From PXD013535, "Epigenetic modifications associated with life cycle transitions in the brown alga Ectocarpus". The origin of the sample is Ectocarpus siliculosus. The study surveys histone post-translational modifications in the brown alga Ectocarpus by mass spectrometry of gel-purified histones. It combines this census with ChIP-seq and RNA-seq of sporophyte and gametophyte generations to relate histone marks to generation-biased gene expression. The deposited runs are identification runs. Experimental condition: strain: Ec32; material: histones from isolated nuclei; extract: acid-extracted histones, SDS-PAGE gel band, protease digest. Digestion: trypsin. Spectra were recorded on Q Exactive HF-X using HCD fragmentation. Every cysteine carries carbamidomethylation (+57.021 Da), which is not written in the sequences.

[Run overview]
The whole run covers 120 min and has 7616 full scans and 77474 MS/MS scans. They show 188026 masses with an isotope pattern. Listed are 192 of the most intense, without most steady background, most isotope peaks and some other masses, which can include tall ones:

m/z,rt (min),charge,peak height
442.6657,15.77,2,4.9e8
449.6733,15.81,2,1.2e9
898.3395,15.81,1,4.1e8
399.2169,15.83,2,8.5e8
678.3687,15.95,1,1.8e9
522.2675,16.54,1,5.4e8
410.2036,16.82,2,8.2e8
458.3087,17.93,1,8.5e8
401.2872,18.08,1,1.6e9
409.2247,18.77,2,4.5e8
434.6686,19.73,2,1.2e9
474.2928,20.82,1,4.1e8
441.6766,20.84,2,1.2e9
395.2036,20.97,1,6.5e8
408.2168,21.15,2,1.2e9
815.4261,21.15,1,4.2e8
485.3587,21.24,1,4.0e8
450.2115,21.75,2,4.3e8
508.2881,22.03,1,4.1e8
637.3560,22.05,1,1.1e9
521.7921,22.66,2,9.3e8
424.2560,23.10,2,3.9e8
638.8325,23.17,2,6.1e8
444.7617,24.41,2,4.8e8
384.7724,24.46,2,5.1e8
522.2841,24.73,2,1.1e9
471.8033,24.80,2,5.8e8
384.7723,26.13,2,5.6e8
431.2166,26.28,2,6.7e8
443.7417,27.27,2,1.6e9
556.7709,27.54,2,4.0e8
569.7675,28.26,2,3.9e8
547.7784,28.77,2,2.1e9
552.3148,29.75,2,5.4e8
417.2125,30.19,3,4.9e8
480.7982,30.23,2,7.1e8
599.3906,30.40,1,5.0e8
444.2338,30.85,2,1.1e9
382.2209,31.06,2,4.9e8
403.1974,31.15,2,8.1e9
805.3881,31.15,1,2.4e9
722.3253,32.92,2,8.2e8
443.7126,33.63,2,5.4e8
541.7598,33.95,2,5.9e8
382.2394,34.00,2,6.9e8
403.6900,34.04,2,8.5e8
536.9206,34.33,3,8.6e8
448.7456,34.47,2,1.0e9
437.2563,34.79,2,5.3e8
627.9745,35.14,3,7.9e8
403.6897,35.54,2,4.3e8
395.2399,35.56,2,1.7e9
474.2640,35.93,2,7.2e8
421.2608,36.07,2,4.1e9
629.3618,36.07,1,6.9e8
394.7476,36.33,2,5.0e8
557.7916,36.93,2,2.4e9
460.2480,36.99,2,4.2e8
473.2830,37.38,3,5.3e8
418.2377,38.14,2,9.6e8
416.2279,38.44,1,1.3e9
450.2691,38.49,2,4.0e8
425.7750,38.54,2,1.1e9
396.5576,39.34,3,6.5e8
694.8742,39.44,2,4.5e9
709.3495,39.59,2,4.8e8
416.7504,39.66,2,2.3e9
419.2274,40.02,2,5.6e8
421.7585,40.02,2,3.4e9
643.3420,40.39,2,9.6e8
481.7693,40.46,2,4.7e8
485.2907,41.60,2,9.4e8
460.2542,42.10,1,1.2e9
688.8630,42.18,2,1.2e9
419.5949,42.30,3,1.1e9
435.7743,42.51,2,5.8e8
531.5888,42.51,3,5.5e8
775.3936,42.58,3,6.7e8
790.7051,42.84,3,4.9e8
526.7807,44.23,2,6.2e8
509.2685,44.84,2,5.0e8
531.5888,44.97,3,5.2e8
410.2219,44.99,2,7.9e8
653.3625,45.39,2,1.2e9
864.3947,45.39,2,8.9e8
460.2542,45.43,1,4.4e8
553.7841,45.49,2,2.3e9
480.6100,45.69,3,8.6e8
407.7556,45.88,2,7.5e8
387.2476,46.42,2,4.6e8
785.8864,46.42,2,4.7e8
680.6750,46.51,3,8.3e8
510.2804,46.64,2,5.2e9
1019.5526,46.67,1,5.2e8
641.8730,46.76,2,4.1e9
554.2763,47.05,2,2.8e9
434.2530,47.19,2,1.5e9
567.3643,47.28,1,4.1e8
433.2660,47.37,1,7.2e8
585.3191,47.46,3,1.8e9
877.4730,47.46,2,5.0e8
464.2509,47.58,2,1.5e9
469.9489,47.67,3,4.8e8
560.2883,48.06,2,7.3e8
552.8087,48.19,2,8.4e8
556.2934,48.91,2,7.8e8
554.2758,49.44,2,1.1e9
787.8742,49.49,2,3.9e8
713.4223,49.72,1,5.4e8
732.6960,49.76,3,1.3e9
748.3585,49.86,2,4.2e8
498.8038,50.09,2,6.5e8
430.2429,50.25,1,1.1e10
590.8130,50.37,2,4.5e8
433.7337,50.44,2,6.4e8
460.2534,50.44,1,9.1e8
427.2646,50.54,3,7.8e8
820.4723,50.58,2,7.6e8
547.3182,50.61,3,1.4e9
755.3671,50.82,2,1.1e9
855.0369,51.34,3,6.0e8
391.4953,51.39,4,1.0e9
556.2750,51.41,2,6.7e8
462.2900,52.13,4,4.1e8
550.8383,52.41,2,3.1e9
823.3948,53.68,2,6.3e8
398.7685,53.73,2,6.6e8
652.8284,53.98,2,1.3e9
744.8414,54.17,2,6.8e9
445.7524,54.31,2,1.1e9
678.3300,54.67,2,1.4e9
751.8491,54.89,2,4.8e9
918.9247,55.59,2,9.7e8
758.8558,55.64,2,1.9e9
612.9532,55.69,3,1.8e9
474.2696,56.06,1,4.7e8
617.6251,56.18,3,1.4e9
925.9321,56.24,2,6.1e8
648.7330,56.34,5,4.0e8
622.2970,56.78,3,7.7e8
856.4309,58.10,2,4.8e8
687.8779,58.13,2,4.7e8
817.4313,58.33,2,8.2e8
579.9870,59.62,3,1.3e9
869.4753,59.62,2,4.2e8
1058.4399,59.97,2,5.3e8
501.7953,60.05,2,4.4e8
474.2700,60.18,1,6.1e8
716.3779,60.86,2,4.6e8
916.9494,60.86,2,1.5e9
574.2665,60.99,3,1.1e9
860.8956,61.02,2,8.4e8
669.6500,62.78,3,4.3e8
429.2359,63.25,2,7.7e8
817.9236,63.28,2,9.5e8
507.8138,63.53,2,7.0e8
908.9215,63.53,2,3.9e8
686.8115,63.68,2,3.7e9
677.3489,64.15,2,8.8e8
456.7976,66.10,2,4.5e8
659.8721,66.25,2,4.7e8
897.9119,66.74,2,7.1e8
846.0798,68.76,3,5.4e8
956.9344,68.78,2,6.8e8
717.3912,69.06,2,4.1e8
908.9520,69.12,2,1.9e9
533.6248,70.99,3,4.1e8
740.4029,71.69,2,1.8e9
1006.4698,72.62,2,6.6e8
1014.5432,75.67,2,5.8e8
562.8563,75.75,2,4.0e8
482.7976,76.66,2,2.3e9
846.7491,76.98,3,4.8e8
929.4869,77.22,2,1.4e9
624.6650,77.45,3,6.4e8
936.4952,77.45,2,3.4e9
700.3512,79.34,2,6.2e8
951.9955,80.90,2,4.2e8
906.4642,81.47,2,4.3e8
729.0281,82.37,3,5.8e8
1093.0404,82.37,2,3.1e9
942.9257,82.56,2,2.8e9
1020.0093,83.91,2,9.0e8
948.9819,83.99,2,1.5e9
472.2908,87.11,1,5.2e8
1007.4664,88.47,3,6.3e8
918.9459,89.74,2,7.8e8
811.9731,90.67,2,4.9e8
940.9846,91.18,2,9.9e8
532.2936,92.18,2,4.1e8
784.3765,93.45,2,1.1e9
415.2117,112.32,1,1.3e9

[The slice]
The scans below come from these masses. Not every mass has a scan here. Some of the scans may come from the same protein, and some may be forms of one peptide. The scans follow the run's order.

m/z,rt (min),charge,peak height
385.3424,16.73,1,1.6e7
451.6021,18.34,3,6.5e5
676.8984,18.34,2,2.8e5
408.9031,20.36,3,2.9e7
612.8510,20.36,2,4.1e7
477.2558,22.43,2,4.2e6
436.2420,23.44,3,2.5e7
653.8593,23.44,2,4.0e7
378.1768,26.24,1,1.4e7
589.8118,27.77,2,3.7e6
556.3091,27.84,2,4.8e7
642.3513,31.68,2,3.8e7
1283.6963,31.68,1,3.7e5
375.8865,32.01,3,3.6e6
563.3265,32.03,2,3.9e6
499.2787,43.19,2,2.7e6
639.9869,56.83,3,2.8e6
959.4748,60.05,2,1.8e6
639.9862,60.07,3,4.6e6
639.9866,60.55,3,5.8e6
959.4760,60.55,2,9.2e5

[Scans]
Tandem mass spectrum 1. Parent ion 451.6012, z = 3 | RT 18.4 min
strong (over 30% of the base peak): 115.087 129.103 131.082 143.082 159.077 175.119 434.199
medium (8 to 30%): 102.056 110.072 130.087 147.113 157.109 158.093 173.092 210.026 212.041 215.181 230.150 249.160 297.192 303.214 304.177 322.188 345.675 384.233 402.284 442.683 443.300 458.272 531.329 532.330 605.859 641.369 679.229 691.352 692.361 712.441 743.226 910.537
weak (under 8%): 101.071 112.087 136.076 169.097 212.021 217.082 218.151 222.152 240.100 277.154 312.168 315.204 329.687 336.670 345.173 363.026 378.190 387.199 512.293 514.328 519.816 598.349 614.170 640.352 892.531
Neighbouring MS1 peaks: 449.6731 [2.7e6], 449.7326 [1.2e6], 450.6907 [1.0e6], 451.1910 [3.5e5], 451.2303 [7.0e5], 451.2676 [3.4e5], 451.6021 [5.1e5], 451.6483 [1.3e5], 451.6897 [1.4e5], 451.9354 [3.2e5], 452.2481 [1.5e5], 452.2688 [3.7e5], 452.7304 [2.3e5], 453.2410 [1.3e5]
Candidate: AAATKPTPTAPAKK (99%)
Source protein: Uncharacterized protein (Esi_0283_0013, D8LK88)
What each peak is:
ion	m/z
a2+	115.087
y1-H2O+	129.103
y1-NH3+	130.087
b2+	143.082
y1+	147.113
y4++	222.152
y5-NH3++	249.160
internal PAK	297.192
y4+	443.300
y5+	514.328
y10++	519.816
y6-NH3+	598.349
y12++	605.859
b7+	641.369
y7+	712.441
y9-H2O+	892.531
y9+	910.537

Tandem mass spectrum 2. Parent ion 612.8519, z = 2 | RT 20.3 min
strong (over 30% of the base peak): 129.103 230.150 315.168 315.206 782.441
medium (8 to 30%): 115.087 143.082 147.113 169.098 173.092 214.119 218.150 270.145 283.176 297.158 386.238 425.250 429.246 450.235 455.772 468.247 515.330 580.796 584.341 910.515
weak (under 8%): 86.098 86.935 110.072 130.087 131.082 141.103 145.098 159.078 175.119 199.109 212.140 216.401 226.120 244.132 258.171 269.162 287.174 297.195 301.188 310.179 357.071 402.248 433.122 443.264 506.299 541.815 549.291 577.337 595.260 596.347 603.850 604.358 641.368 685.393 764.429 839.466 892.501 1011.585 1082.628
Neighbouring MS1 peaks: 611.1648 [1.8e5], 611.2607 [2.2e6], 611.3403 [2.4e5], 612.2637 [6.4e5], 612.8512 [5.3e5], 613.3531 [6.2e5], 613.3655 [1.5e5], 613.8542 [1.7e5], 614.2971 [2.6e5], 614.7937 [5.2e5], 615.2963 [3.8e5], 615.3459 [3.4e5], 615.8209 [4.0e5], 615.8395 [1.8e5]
Relative to scan 1, the neutral mass is about 128.09 Da lighter. Shared peaks include scan 1's b2+, b7+ and y1+. Moved by the same mass, divided by the ion's charge: scan 1's y4+ to 315.206 (y3+ here), y5+ to 386.238 (y4+ here), y7+ to 584.341 (y6+ here), y9+ to 782.441 (y8+ here), y10++ to 455.772 (y9++ here).
Candidate: AAATKPTPTAPAK (99%)
Source protein: Uncharacterized protein (Esi_0283_0013, D8LK88)
What each peak is:
ion	m/z
a2+	115.087
y1-H2O+	129.103
y1-NH3+	130.087
internal AP-CO	141.103
b2+	143.082
internal AT-CO	145.098
y1+	147.113
internal AP	169.098
internal AT	173.092
internal PT	199.109
internal TK-H2O	212.140
b3+	214.119
y2+	218.150
internal AAT-H2O	226.120
internal TK	230.150
internal AAT	244.132
internal PTA	270.145
internal ATK-H2O	283.176
a4+	287.174
b4-H2O+	297.158
y3-H2O+	297.195
internal ATK	301.188
b4+	315.168
y3+	315.206
y4+	386.238
b5-H2O+	425.250
b5+	443.264
y9++	455.772
internal PTPTA	468.247
y10++	506.299
y11++	541.815
y12++	577.337
y6+	584.341
p-H2O++	603.850
b7+	641.368
y7+	685.393
y8-H2O+	764.429
y8+	782.441
b9+	839.466
b10-H2O+	892.501
b10+	910.515
y10+	1011.585
y11+	1082.628

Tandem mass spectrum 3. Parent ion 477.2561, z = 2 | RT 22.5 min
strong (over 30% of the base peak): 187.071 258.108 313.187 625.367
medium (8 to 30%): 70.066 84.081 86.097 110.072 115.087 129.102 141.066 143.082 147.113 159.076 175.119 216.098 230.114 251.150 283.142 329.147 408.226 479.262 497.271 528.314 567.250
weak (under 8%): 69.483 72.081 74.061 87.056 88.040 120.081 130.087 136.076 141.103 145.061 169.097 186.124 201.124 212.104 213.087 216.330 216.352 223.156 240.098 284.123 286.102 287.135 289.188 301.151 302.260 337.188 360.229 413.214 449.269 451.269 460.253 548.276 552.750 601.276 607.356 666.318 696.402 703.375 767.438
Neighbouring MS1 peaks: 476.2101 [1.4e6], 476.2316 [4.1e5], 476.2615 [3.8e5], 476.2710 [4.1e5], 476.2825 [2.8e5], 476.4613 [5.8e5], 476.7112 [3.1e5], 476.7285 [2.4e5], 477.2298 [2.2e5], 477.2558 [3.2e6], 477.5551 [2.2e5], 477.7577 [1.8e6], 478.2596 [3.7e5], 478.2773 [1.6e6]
Candidate: ADAAPPAAAAK (99%)
Source protein: Uncharacterized protein (Esi_0283_0013, D8LK88)
What each peak is:
ion	m/z
Imm-P	70.066
Imm-K-NH3	84.081
Imm-D	88.040
internal AA-CO	115.087
y1-H2O+	129.102
y1-NH3+	130.087
internal AP-CO	141.103
internal AA	143.082
y1+	147.113
a2+	159.076
internal AP	169.097
b2+	187.071
y2-NH3+	201.124
a3+	230.114
b3-H2O+	240.098
b3+	258.108
y3+	289.188
a4+	301.151
y7++	313.187
b4+	329.147
internal AAPP	337.188
y4+	360.229
internal PPAAA	408.226
internal PPAAAA	479.262
y6+	528.314
y7+	625.367
y8+	696.402
y9+	767.438

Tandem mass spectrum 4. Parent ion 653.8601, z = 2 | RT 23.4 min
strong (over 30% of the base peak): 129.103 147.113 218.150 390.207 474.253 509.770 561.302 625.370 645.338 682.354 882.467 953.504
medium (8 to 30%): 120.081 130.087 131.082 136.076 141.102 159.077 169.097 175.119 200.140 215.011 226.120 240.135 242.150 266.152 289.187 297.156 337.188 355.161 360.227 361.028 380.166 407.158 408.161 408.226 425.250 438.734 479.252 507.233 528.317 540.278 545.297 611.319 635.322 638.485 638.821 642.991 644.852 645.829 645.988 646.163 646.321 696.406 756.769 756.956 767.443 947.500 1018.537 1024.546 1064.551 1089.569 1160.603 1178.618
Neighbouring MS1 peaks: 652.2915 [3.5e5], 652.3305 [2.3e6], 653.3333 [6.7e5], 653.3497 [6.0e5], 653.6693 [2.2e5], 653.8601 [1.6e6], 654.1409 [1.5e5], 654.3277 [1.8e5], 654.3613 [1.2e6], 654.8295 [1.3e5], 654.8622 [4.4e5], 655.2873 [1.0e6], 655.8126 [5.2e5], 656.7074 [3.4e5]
Relative to scan 3, this peptide measures about 353.21 Da heavier. The peaks in common include that scan's y1+, y3+, y4+, y6+, y7+, y8+ and y9+. Moved by the same mass: that scan's b2+ to 540.278 (b6+ here), b3+ to 611.319 (b7+ here), b4+ to 682.354 (b8+ here).
Candidate: KGPAADAAPPAAAAK (99%)
Source protein: Uncharacterized protein (Esi_0283_0013, D8LK88)
What each peak is:
ion	m/z
y1-H2O+	129.103
y1-NH3+	130.087
y1+	147.113
b2-NH3+	169.097
y2-H2O+	200.140
y2+	218.150
internal GPA	226.120
internal PAA	240.135
b3-NH3+	266.152
y3+	289.187
b7-H2O++	297.156
b4-NH3+	337.188
internal PAAD	355.161
y4+	360.227
b9++	390.207
b5-NH3+	408.226
b5+	425.250
b10++	438.734
b11++	474.253
b12++	509.770
y6+	528.317
b6+	540.278
b13++	545.297
y13++	561.302
b7+	611.319
y7+	625.370
p-H2O++	644.852
b8+	682.354
y8+	696.406
y9+	767.443
y10+	882.467
b11+	947.500
y11+	953.504
b12+	1018.537
y12+	1024.546
b13+	1089.569
b14+	1160.603
y14+	1178.618

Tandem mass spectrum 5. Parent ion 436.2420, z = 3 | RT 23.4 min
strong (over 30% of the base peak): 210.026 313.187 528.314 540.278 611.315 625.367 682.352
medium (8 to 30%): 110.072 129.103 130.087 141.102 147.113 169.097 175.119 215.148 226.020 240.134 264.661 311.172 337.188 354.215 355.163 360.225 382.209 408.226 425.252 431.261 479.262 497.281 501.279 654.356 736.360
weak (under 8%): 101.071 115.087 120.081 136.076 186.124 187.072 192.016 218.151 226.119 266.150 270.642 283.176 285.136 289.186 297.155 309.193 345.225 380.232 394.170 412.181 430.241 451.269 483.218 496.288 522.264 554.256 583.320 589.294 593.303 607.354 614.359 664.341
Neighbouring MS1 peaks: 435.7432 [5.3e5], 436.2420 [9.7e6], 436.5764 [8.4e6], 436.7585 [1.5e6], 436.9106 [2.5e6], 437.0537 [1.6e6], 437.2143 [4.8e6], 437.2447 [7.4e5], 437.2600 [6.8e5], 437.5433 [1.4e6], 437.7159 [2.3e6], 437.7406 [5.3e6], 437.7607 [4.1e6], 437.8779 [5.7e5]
Same neutral mass as scan 4, at another charge and at about the same time. Recurring here: that scan's b7+, b8+, y1+, y2+, y3+, y4+, y6+ and y7+.
Candidate: KGPAADAAPPAAAAK (99%)
Source protein: Uncharacterized protein (Esi_0283_0013, D8LK88)
What each peak is:
ion	m/z
y1-H2O+	129.103
y1-NH3+	130.087
y1+	147.113
b2-NH3+	169.097
b2+	186.124
internal AD	187.072
y2+	218.151
internal GPA	226.119
internal PAA	240.134
y6++	264.661
b3-NH3+	266.150
b6++	270.642
b3+	283.176
y3+	289.186
b7-H2O++	297.155
internal PAAA	311.172
y7++	313.187
b4-NH3+	337.188
b4+	354.215
internal PAAD	355.163
y4+	360.225
internal PAAAA	382.209
b5-NH3+	408.226
b5+	425.252
p-H2O+++	430.241
y5+	431.261
internal PPAAAA	479.262
b6-H2O+	522.264
y6+	528.314
b6+	540.278
a7+	583.320
b7-H2O+	593.303
b7+	611.315
y7+	625.367
a8+	654.356
b8-H2O+	664.341
b8+	682.352

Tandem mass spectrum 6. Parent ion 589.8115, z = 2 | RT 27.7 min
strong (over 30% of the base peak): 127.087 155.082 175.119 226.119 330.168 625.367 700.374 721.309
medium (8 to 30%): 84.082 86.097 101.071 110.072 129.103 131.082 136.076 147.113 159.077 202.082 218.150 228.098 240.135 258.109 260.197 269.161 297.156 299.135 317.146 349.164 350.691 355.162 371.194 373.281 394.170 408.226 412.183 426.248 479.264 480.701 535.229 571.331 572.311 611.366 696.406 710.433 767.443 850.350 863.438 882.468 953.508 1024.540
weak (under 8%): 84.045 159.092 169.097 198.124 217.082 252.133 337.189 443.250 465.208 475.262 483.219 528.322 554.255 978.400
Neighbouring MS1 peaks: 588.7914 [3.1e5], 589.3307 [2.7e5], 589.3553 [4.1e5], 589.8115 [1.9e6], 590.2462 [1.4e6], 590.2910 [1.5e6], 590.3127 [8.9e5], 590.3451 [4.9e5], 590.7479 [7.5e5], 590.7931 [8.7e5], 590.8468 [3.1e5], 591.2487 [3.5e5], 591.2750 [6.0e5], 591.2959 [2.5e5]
Relative to scan 5, this peptide measures about 128.10 Da lighter. Shared peaks include that scan's y1+, y2+ and y7+. Moved by the same mass: that scan's b3+ to 155.082 (b2+ here), b4+ to 226.119 (b3+ here), b5+ to 297.156 (b4+ here), b6+ to 412.183 (b5+ here), b7+ to 483.219 (b6+ here).
Candidate: GPAADAAPPAAAAK (99%)
Source protein: Uncharacterized protein (Esi_0283_0013, D8LK88)
What each peak is:
ion	m/z
Imm-K-NH3	84.082
a2+	127.087
y1-H2O+	129.103
y1+	147.113
b2+	155.082
a3+	198.124
y2+	218.150
b3+	226.119
internal PAA	240.135
internal AAD	258.109
a4+	269.161
b4+	297.156
internal AAPP	337.189
internal PAAD	355.162
b5-H2O+	394.170
internal PPAAA	408.226
b5+	412.183
b6-H2O+	465.208
internal PPAAAA	479.264
b6+	483.219
b7+	554.255
y7+	625.367
y8+	696.406
y9+	767.443
y10+	882.468
y11+	953.508
y12+	1024.540
Probably mixed in: ASSAYPQVSNR (2+), giving b2+ 159.077, y1+ 175.119, b4+ 317.146, y4+ 475.262, y6+ 700.374, y7+ 863.438

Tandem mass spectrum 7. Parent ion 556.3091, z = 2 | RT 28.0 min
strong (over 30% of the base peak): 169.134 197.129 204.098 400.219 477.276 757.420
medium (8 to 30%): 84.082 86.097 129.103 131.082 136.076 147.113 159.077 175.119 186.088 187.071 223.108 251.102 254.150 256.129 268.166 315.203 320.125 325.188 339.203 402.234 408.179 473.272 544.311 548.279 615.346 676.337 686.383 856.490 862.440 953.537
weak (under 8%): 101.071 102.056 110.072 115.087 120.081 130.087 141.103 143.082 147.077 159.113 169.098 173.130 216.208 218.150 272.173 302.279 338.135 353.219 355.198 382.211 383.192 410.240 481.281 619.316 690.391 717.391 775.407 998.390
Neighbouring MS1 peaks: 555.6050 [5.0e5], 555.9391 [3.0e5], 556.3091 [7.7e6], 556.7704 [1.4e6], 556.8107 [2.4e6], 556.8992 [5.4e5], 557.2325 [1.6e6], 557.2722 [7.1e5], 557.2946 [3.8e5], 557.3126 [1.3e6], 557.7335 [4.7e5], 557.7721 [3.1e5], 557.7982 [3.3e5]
Candidate: SAPVAAAAASPAK (99%)
Source protein: Uncharacterized protein (Esi_0283_0013, D8LK88)
What each peak is:
ion	m/z
Imm-K-NH3	84.082
y1-H2O+	129.103
y1-NH3+	130.087
a2+	131.082
y1+	147.113
b2+	159.077
y2+	218.150
b3+	256.129
internal APV	268.166
y3+	315.203
internal APVA	339.203
b4+	355.198
y4+	402.234
internal PVAAA	410.240
y5+	473.272
y11++	477.276
y6+	544.311
y7+	615.346
y8+	686.383
y9+	757.420
y10+	856.490
y11+	953.537

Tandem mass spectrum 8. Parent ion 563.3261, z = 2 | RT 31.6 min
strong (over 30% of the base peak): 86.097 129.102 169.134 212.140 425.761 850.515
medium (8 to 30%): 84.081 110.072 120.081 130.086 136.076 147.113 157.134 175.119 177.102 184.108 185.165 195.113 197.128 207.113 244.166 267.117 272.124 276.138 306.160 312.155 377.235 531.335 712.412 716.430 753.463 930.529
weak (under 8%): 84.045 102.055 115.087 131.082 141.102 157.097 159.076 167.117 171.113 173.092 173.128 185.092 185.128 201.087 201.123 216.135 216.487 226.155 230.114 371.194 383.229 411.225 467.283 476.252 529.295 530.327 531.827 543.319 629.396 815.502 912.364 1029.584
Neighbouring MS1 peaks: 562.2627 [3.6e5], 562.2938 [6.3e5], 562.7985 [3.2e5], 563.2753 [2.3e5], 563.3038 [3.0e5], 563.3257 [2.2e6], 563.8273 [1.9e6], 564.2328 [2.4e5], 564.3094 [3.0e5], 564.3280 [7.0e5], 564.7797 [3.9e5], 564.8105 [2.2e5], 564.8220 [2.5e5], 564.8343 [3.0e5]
Candidate: KM(ox)PPLSAPLR (90%)
Source protein: Uncharacterized protein (Esi_0283_0013, D8LK88)
What each peak is:
ion	m/z
Imm-K-NH3	84.081
Imm-L/I	86.097
y1+	175.119
b2-CH4SO+	212.140
b2+	276.138
y7++	377.235
y8++	425.761
y7+	753.463
y8+	850.515

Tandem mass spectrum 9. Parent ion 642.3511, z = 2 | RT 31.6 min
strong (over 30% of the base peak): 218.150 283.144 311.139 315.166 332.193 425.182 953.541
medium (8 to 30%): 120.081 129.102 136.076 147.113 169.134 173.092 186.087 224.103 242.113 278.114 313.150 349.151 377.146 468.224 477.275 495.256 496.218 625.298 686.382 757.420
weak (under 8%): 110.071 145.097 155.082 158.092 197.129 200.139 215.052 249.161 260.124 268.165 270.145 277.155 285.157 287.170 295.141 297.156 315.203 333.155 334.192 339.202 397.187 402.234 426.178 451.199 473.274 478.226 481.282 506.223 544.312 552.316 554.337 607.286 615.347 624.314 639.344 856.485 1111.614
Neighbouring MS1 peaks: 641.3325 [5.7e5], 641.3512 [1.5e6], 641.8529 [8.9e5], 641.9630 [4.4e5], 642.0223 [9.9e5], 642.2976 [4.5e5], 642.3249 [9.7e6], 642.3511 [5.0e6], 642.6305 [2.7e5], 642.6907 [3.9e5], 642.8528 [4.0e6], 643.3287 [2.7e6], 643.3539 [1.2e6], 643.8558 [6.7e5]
Against scan 7, this peptide measures about 172.08 Da heavier. Shared peaks include that scan's y5+, y6+, y7+, y8+, y9+, y10+, y11+ and y11++.
Candidate: ATSAPVAAAAASPAK (99%)
Source protein: Uncharacterized protein (Esi_0283_0013, D8LK88)
What each peak is:
ion	m/z
y1-H2O+	129.102
a2+	145.097
y1+	147.113
b2-H2O+	155.082
b2+	173.092
y2-H2O+	200.139
y2+	218.150
b3-H2O+	242.113
b3+	260.124
internal APV	268.165
internal AAAA	285.157
b4-H2O+	313.150
y3+	315.203
internal APVA	339.202
y4+	402.234
y5+	473.274
y11++	477.275
y6+	544.312
y7+	615.347
y8+	686.382
y9+	757.420
y10+	856.485
y11+	953.541
y13+	1111.614

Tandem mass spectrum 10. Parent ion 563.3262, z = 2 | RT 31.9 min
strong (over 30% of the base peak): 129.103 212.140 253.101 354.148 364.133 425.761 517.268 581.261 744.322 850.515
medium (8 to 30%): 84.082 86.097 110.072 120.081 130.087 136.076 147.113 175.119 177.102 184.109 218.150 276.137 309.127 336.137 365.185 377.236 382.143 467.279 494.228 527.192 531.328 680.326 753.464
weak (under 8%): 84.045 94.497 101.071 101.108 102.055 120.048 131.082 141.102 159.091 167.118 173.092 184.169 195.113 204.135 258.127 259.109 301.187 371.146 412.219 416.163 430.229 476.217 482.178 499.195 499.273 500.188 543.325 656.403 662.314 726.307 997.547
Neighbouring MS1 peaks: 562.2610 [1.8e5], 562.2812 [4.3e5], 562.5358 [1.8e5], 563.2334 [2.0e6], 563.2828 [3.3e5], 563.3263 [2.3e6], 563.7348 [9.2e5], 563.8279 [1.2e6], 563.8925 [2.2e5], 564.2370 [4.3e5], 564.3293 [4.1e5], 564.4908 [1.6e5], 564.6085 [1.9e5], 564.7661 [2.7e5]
The same precursor as scan 8 and at about the same time. Shared peaks include that scan's b2+, y1+, y7+, y7++, y8+ and y8++.
Candidate: KM(ox)PPLSAPLR (99%)
Source protein: Uncharacterized protein (Esi_0283_0013, D8LK88)
What each peak is:
ion	m/z
Imm-K-NH3	84.082
Imm-L/I	86.097
a1+	101.108
y1+	175.119
b2-CH4SO+	212.140
b2-H2O+	258.127
b2-NH3+	259.109
b2+	276.137
y7++	377.236
y8++	425.761
y9-CH4SO++	467.279
y9++	499.273
p-CH4SO++	531.328
y5+	543.325
y6+	656.403
y7+	753.464
y8+	850.515
y9+	997.547

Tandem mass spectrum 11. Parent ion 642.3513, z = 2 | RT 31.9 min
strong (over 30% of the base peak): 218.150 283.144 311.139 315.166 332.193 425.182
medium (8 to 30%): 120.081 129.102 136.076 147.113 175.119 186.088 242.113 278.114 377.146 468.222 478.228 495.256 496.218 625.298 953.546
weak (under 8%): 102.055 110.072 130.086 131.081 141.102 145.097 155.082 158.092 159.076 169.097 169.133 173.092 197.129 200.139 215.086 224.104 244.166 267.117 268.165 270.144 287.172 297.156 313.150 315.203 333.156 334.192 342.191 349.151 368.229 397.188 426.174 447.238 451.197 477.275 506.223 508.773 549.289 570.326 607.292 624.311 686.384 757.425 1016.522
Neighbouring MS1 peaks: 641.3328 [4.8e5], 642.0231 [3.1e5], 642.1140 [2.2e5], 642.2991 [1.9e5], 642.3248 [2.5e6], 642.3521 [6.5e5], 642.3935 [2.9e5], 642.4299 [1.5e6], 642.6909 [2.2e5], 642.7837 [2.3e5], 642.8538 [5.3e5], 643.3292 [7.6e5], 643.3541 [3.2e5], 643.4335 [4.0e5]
The same precursor as scan 9 and at about the same time. The peaks in common include scan 9's b2+, y1+, y2+, y3+, y8+, y9+, y11+ and y11++.
Candidate: ATSAPVAAAAASPAK (99%)
Source protein: Uncharacterized protein (Esi_0283_0013, D8LK88)
What each peak is:
ion	m/z
y1-H2O+	129.102
y1-NH3+	130.086
a2+	145.097
y1+	147.113
b2-H2O+	155.082
b2+	173.092
y2-H2O+	200.139
y2+	218.150
b3-H2O+	242.113
b4-H2O+	313.150
y3+	315.203
y11++	477.275
y8+	686.384
y9+	757.425
y11+	953.546

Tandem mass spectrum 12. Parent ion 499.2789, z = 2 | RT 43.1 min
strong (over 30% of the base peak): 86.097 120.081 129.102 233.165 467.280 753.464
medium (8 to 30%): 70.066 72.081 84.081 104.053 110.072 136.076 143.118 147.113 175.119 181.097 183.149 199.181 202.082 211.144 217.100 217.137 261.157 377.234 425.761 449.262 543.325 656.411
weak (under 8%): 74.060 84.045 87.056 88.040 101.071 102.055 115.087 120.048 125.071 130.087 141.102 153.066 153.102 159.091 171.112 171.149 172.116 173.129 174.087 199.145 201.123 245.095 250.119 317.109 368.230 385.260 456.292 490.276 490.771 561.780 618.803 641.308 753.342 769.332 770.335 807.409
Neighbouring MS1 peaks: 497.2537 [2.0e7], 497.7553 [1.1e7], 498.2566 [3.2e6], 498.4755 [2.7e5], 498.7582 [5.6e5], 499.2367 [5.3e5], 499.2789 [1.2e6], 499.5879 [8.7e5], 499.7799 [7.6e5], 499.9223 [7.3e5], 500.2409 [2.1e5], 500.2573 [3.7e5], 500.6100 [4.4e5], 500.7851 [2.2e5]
Compared with scan 8, this peptide measures about 128.09 Da lighter. Recurring here: scan 8's y1+, y7+, y7++ and y8++.
Candidate: M(ox)PPLSAPLR (99%)
Source protein: Uncharacterized protein (Esi_0283_0013, D8LK88)
What each peak is:
ion	m/z
Imm-P	70.066
Imm-L/I	86.097
Imm-M	104.053
a1+	120.048
y1+	175.119
b2-CH4SO+	181.097
a2+	217.100
b2+	245.095
y3-NH3+	368.230
y7++	377.234
y3+	385.260
y8++	425.761
y4+	456.292
p-CH4SO++	467.280
p-H2O++	490.276
p-NH3++	490.771
y5+	543.325
y6+	656.411
y7+	753.464

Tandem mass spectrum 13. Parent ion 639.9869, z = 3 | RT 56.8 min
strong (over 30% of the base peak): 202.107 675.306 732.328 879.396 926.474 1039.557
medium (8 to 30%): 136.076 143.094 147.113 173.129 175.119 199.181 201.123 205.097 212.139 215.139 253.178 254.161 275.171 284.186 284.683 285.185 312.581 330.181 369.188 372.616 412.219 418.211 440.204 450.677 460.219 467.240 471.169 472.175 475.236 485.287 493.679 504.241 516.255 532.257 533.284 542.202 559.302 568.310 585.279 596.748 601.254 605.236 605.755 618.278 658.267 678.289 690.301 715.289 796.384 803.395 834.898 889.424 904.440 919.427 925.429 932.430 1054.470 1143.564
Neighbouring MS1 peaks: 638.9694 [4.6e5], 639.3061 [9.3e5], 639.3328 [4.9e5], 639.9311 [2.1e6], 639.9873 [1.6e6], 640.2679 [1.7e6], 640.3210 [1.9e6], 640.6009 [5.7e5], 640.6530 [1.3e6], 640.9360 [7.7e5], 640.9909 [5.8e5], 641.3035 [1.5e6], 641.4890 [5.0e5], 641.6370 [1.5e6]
Candidate: KPAPSSPFGGLFGGNGGN(deam)GAK (85%)
Source protein: Uncharacterized protein (Esi_0283_0013, D8LK88)
What each peak is:
ion	m/z
y1+	147.113
y2-NH3+	201.123
y3+	275.171
y10++	440.204
y6+	504.241
b6+	568.310
y7-NH3+	601.254
y8+	675.306
y9+	732.328
y10+	879.396
b10+	926.474
b11+	1039.557

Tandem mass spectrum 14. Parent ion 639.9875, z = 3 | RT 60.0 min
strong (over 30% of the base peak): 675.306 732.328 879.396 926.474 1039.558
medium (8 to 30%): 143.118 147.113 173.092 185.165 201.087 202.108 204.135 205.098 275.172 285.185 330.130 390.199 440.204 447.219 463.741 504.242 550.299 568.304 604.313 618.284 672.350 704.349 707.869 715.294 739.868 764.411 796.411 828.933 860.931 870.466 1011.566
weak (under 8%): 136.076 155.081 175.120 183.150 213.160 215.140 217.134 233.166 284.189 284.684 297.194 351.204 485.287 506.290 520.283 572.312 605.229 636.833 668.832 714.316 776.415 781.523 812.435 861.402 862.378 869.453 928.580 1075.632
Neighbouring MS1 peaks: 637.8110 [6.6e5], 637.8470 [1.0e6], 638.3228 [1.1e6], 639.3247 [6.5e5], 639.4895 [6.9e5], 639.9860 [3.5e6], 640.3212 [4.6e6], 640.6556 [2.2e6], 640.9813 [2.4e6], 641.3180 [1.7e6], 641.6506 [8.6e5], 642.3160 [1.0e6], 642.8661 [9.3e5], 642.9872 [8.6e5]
Same precursor as scan 13, but 3 min later. The peaks in common include that scan's b11+, y1+, y3+, y6+, y8+, y9+, y10+ and y10++.
Candidate: KPAPSSPFGGLFGGNGGN(deam)GAK (98%)
Source protein: Uncharacterized protein (Esi_0283_0013, D8LK88)
What each peak is:
ion	m/z
y1+	147.113
internal FG	205.098
y3+	275.172
b3+	297.194
y4+	390.199
y10++	440.204
y5+	447.219
b10++	463.741
y6+	504.242
b11++	520.283
b6-H2O+	550.299
y7+	618.284
y8+	675.306
y9+	732.328
b8+	812.435
y10-NH3+	862.378
b9+	869.453
y10+	879.396
b10+	926.474
a11+	1011.566
b11+	1039.558

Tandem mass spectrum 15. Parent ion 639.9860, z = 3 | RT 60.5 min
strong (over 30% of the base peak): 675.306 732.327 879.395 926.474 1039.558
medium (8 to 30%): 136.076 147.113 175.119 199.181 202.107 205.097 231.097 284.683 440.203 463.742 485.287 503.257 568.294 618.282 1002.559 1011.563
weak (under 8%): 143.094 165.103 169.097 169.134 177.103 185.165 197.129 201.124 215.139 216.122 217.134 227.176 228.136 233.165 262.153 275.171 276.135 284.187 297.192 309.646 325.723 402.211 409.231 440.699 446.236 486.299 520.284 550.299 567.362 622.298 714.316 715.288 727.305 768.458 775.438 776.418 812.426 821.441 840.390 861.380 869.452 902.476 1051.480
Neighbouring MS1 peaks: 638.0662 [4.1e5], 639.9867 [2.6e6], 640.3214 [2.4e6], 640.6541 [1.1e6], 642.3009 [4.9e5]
The same precursor as scan 13, but 4 min later. A modification may sit on another residue here, which would move the fragments between the two sites. Shared peaks include scan 13's b10+, b11+, y1+, y3+, y8+, y9+, y10+ and y10++.
Candidate: KPAPSSPFGGLFGGN(deam)GGNGAK (99%)
Source protein: Uncharacterized protein (Esi_0283_0013, D8LK88)
What each peak is:
ion	m/z
y1+	147.113
internal PA	169.097
internal FG-CO	177.103
y2-NH3+	201.124
internal FG	205.097
internal GGL	228.136
y3+	275.171
b3+	297.192
y7++	309.646
y10++	440.203
y5+	446.236
b10++	463.742
y6+	503.257
b11++	520.284
b6-H2O+	550.299
y7+	618.282
y8+	675.306
y9+	732.327
b8+	812.426
b9+	869.452
y10+	879.395
b10+	926.474
a11+	1011.563
b11+	1039.558

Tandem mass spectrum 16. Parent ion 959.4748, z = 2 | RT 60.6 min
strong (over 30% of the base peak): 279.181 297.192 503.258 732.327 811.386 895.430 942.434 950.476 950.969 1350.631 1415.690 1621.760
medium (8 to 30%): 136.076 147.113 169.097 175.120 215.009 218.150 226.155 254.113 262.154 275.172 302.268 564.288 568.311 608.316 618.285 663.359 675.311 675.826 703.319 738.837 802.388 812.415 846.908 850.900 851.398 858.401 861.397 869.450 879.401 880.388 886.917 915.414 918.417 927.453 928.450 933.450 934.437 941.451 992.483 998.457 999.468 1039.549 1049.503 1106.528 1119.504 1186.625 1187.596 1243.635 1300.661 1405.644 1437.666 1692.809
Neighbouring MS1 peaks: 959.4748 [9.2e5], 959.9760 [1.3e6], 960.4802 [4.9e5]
Same neutral mass as scan 15, in a different charge state and at about the same time. Shared peaks include scan 15's b11+, y1+, y3+, y6+, y7+, y8+, y9+ and y10+.
Candidate: KPAPSSPFGGLFGGN(deam)GGNGAK (99%)
Source protein: Uncharacterized protein (Esi_0283_0013, D8LK88)
What each peak is:
ion	m/z
y1+	147.113
internal PA	169.097
y2+	218.150
b2+	226.155
y3+	275.172
b3-H2O+	279.181
b3+	297.192
y6+	503.258
b6+	568.311
y7+	618.285
y8+	675.311
y15++	675.826
y9+	732.327
y18-H2O++	802.388
y18++	811.386
b8+	812.415
y19++	846.908
b19++	850.900
b19++ M+1	851.398
b9+	869.450
y10+	879.401
y20-NH3++	886.917
y20++	895.430
p-H2O++	950.476
p-NH3++	950.969
y11+	992.483
b11+	1039.549
y12+	1049.503
y13+	1106.528
b12+	1186.625
b13+	1243.635
b14+	1300.661
y15+	1350.631
b15+	1415.690
y16+	1437.666
y18+	1621.760
y19+	1692.809

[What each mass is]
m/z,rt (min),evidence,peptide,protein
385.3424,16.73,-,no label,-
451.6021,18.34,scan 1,AAATKPTPTAPAKK,Uncharacterized protein (D8LK88)
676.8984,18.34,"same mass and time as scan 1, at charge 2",AAATKPTPTAPAKK,Uncharacterized protein (D8LK88)
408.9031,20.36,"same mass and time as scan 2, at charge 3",AAATKPTPTAPAK,Uncharacterized protein (D8LK88)
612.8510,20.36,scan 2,AAATKPTPTAPAK,Uncharacterized protein (D8LK88)
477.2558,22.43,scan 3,ADAAPPAAAAK,Uncharacterized protein (D8LK88)
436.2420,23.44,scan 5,KGPAADAAPPAAAAK,Uncharacterized protein (D8LK88)
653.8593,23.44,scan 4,KGPAADAAPPAAAAK,Uncharacterized protein (D8LK88)
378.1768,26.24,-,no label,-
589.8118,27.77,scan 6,GPAADAAPPAAAAK,Uncharacterized protein (D8LK88)
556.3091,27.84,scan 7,SAPVAAAAASPAK,Uncharacterized protein (D8LK88)
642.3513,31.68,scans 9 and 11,ATSAPVAAAAASPAK,Uncharacterized protein (D8LK88)
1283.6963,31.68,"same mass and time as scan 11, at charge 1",ATSAPVAAAAASPAK,Uncharacterized protein (D8LK88)
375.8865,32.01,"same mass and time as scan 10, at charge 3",KM(ox)PPLSAPLR,Uncharacterized protein (D8LK88)
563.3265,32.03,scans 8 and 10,KM(ox)PPLSAPLR,Uncharacterized protein (D8LK88)
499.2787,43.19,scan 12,M(ox)PPLSAPLR,Uncharacterized protein (D8LK88)
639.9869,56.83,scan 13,KPAPSSPFGGLFGGNGGN(deam)GAK,Uncharacterized protein (D8LK88)
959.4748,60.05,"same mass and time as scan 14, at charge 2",KPAPSSPFGGLFGGNGGN(deam)GAK,Uncharacterized protein (D8LK88)
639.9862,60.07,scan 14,KPAPSSPFGGLFGGNGGN(deam)GAK,Uncharacterized protein (D8LK88)
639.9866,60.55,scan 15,KPAPSSPFGGLFGGN(deam)GGNGAK,Uncharacterized protein (D8LK88)
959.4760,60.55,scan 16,KPAPSSPFGGLFGGN(deam)GGNGAK,Uncharacterized protein (D8LK88)

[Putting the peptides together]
- Scans 1, 2, 3, 4, 5, 6, 7, 8, 9, 10, 11, 12, 13, 14, 15 and 16: 10 peptides of Uncharacterized protein (Esi_0283_0013, D8LK88). These scans cover residues 550-559 and 566-630 of its 902 residues.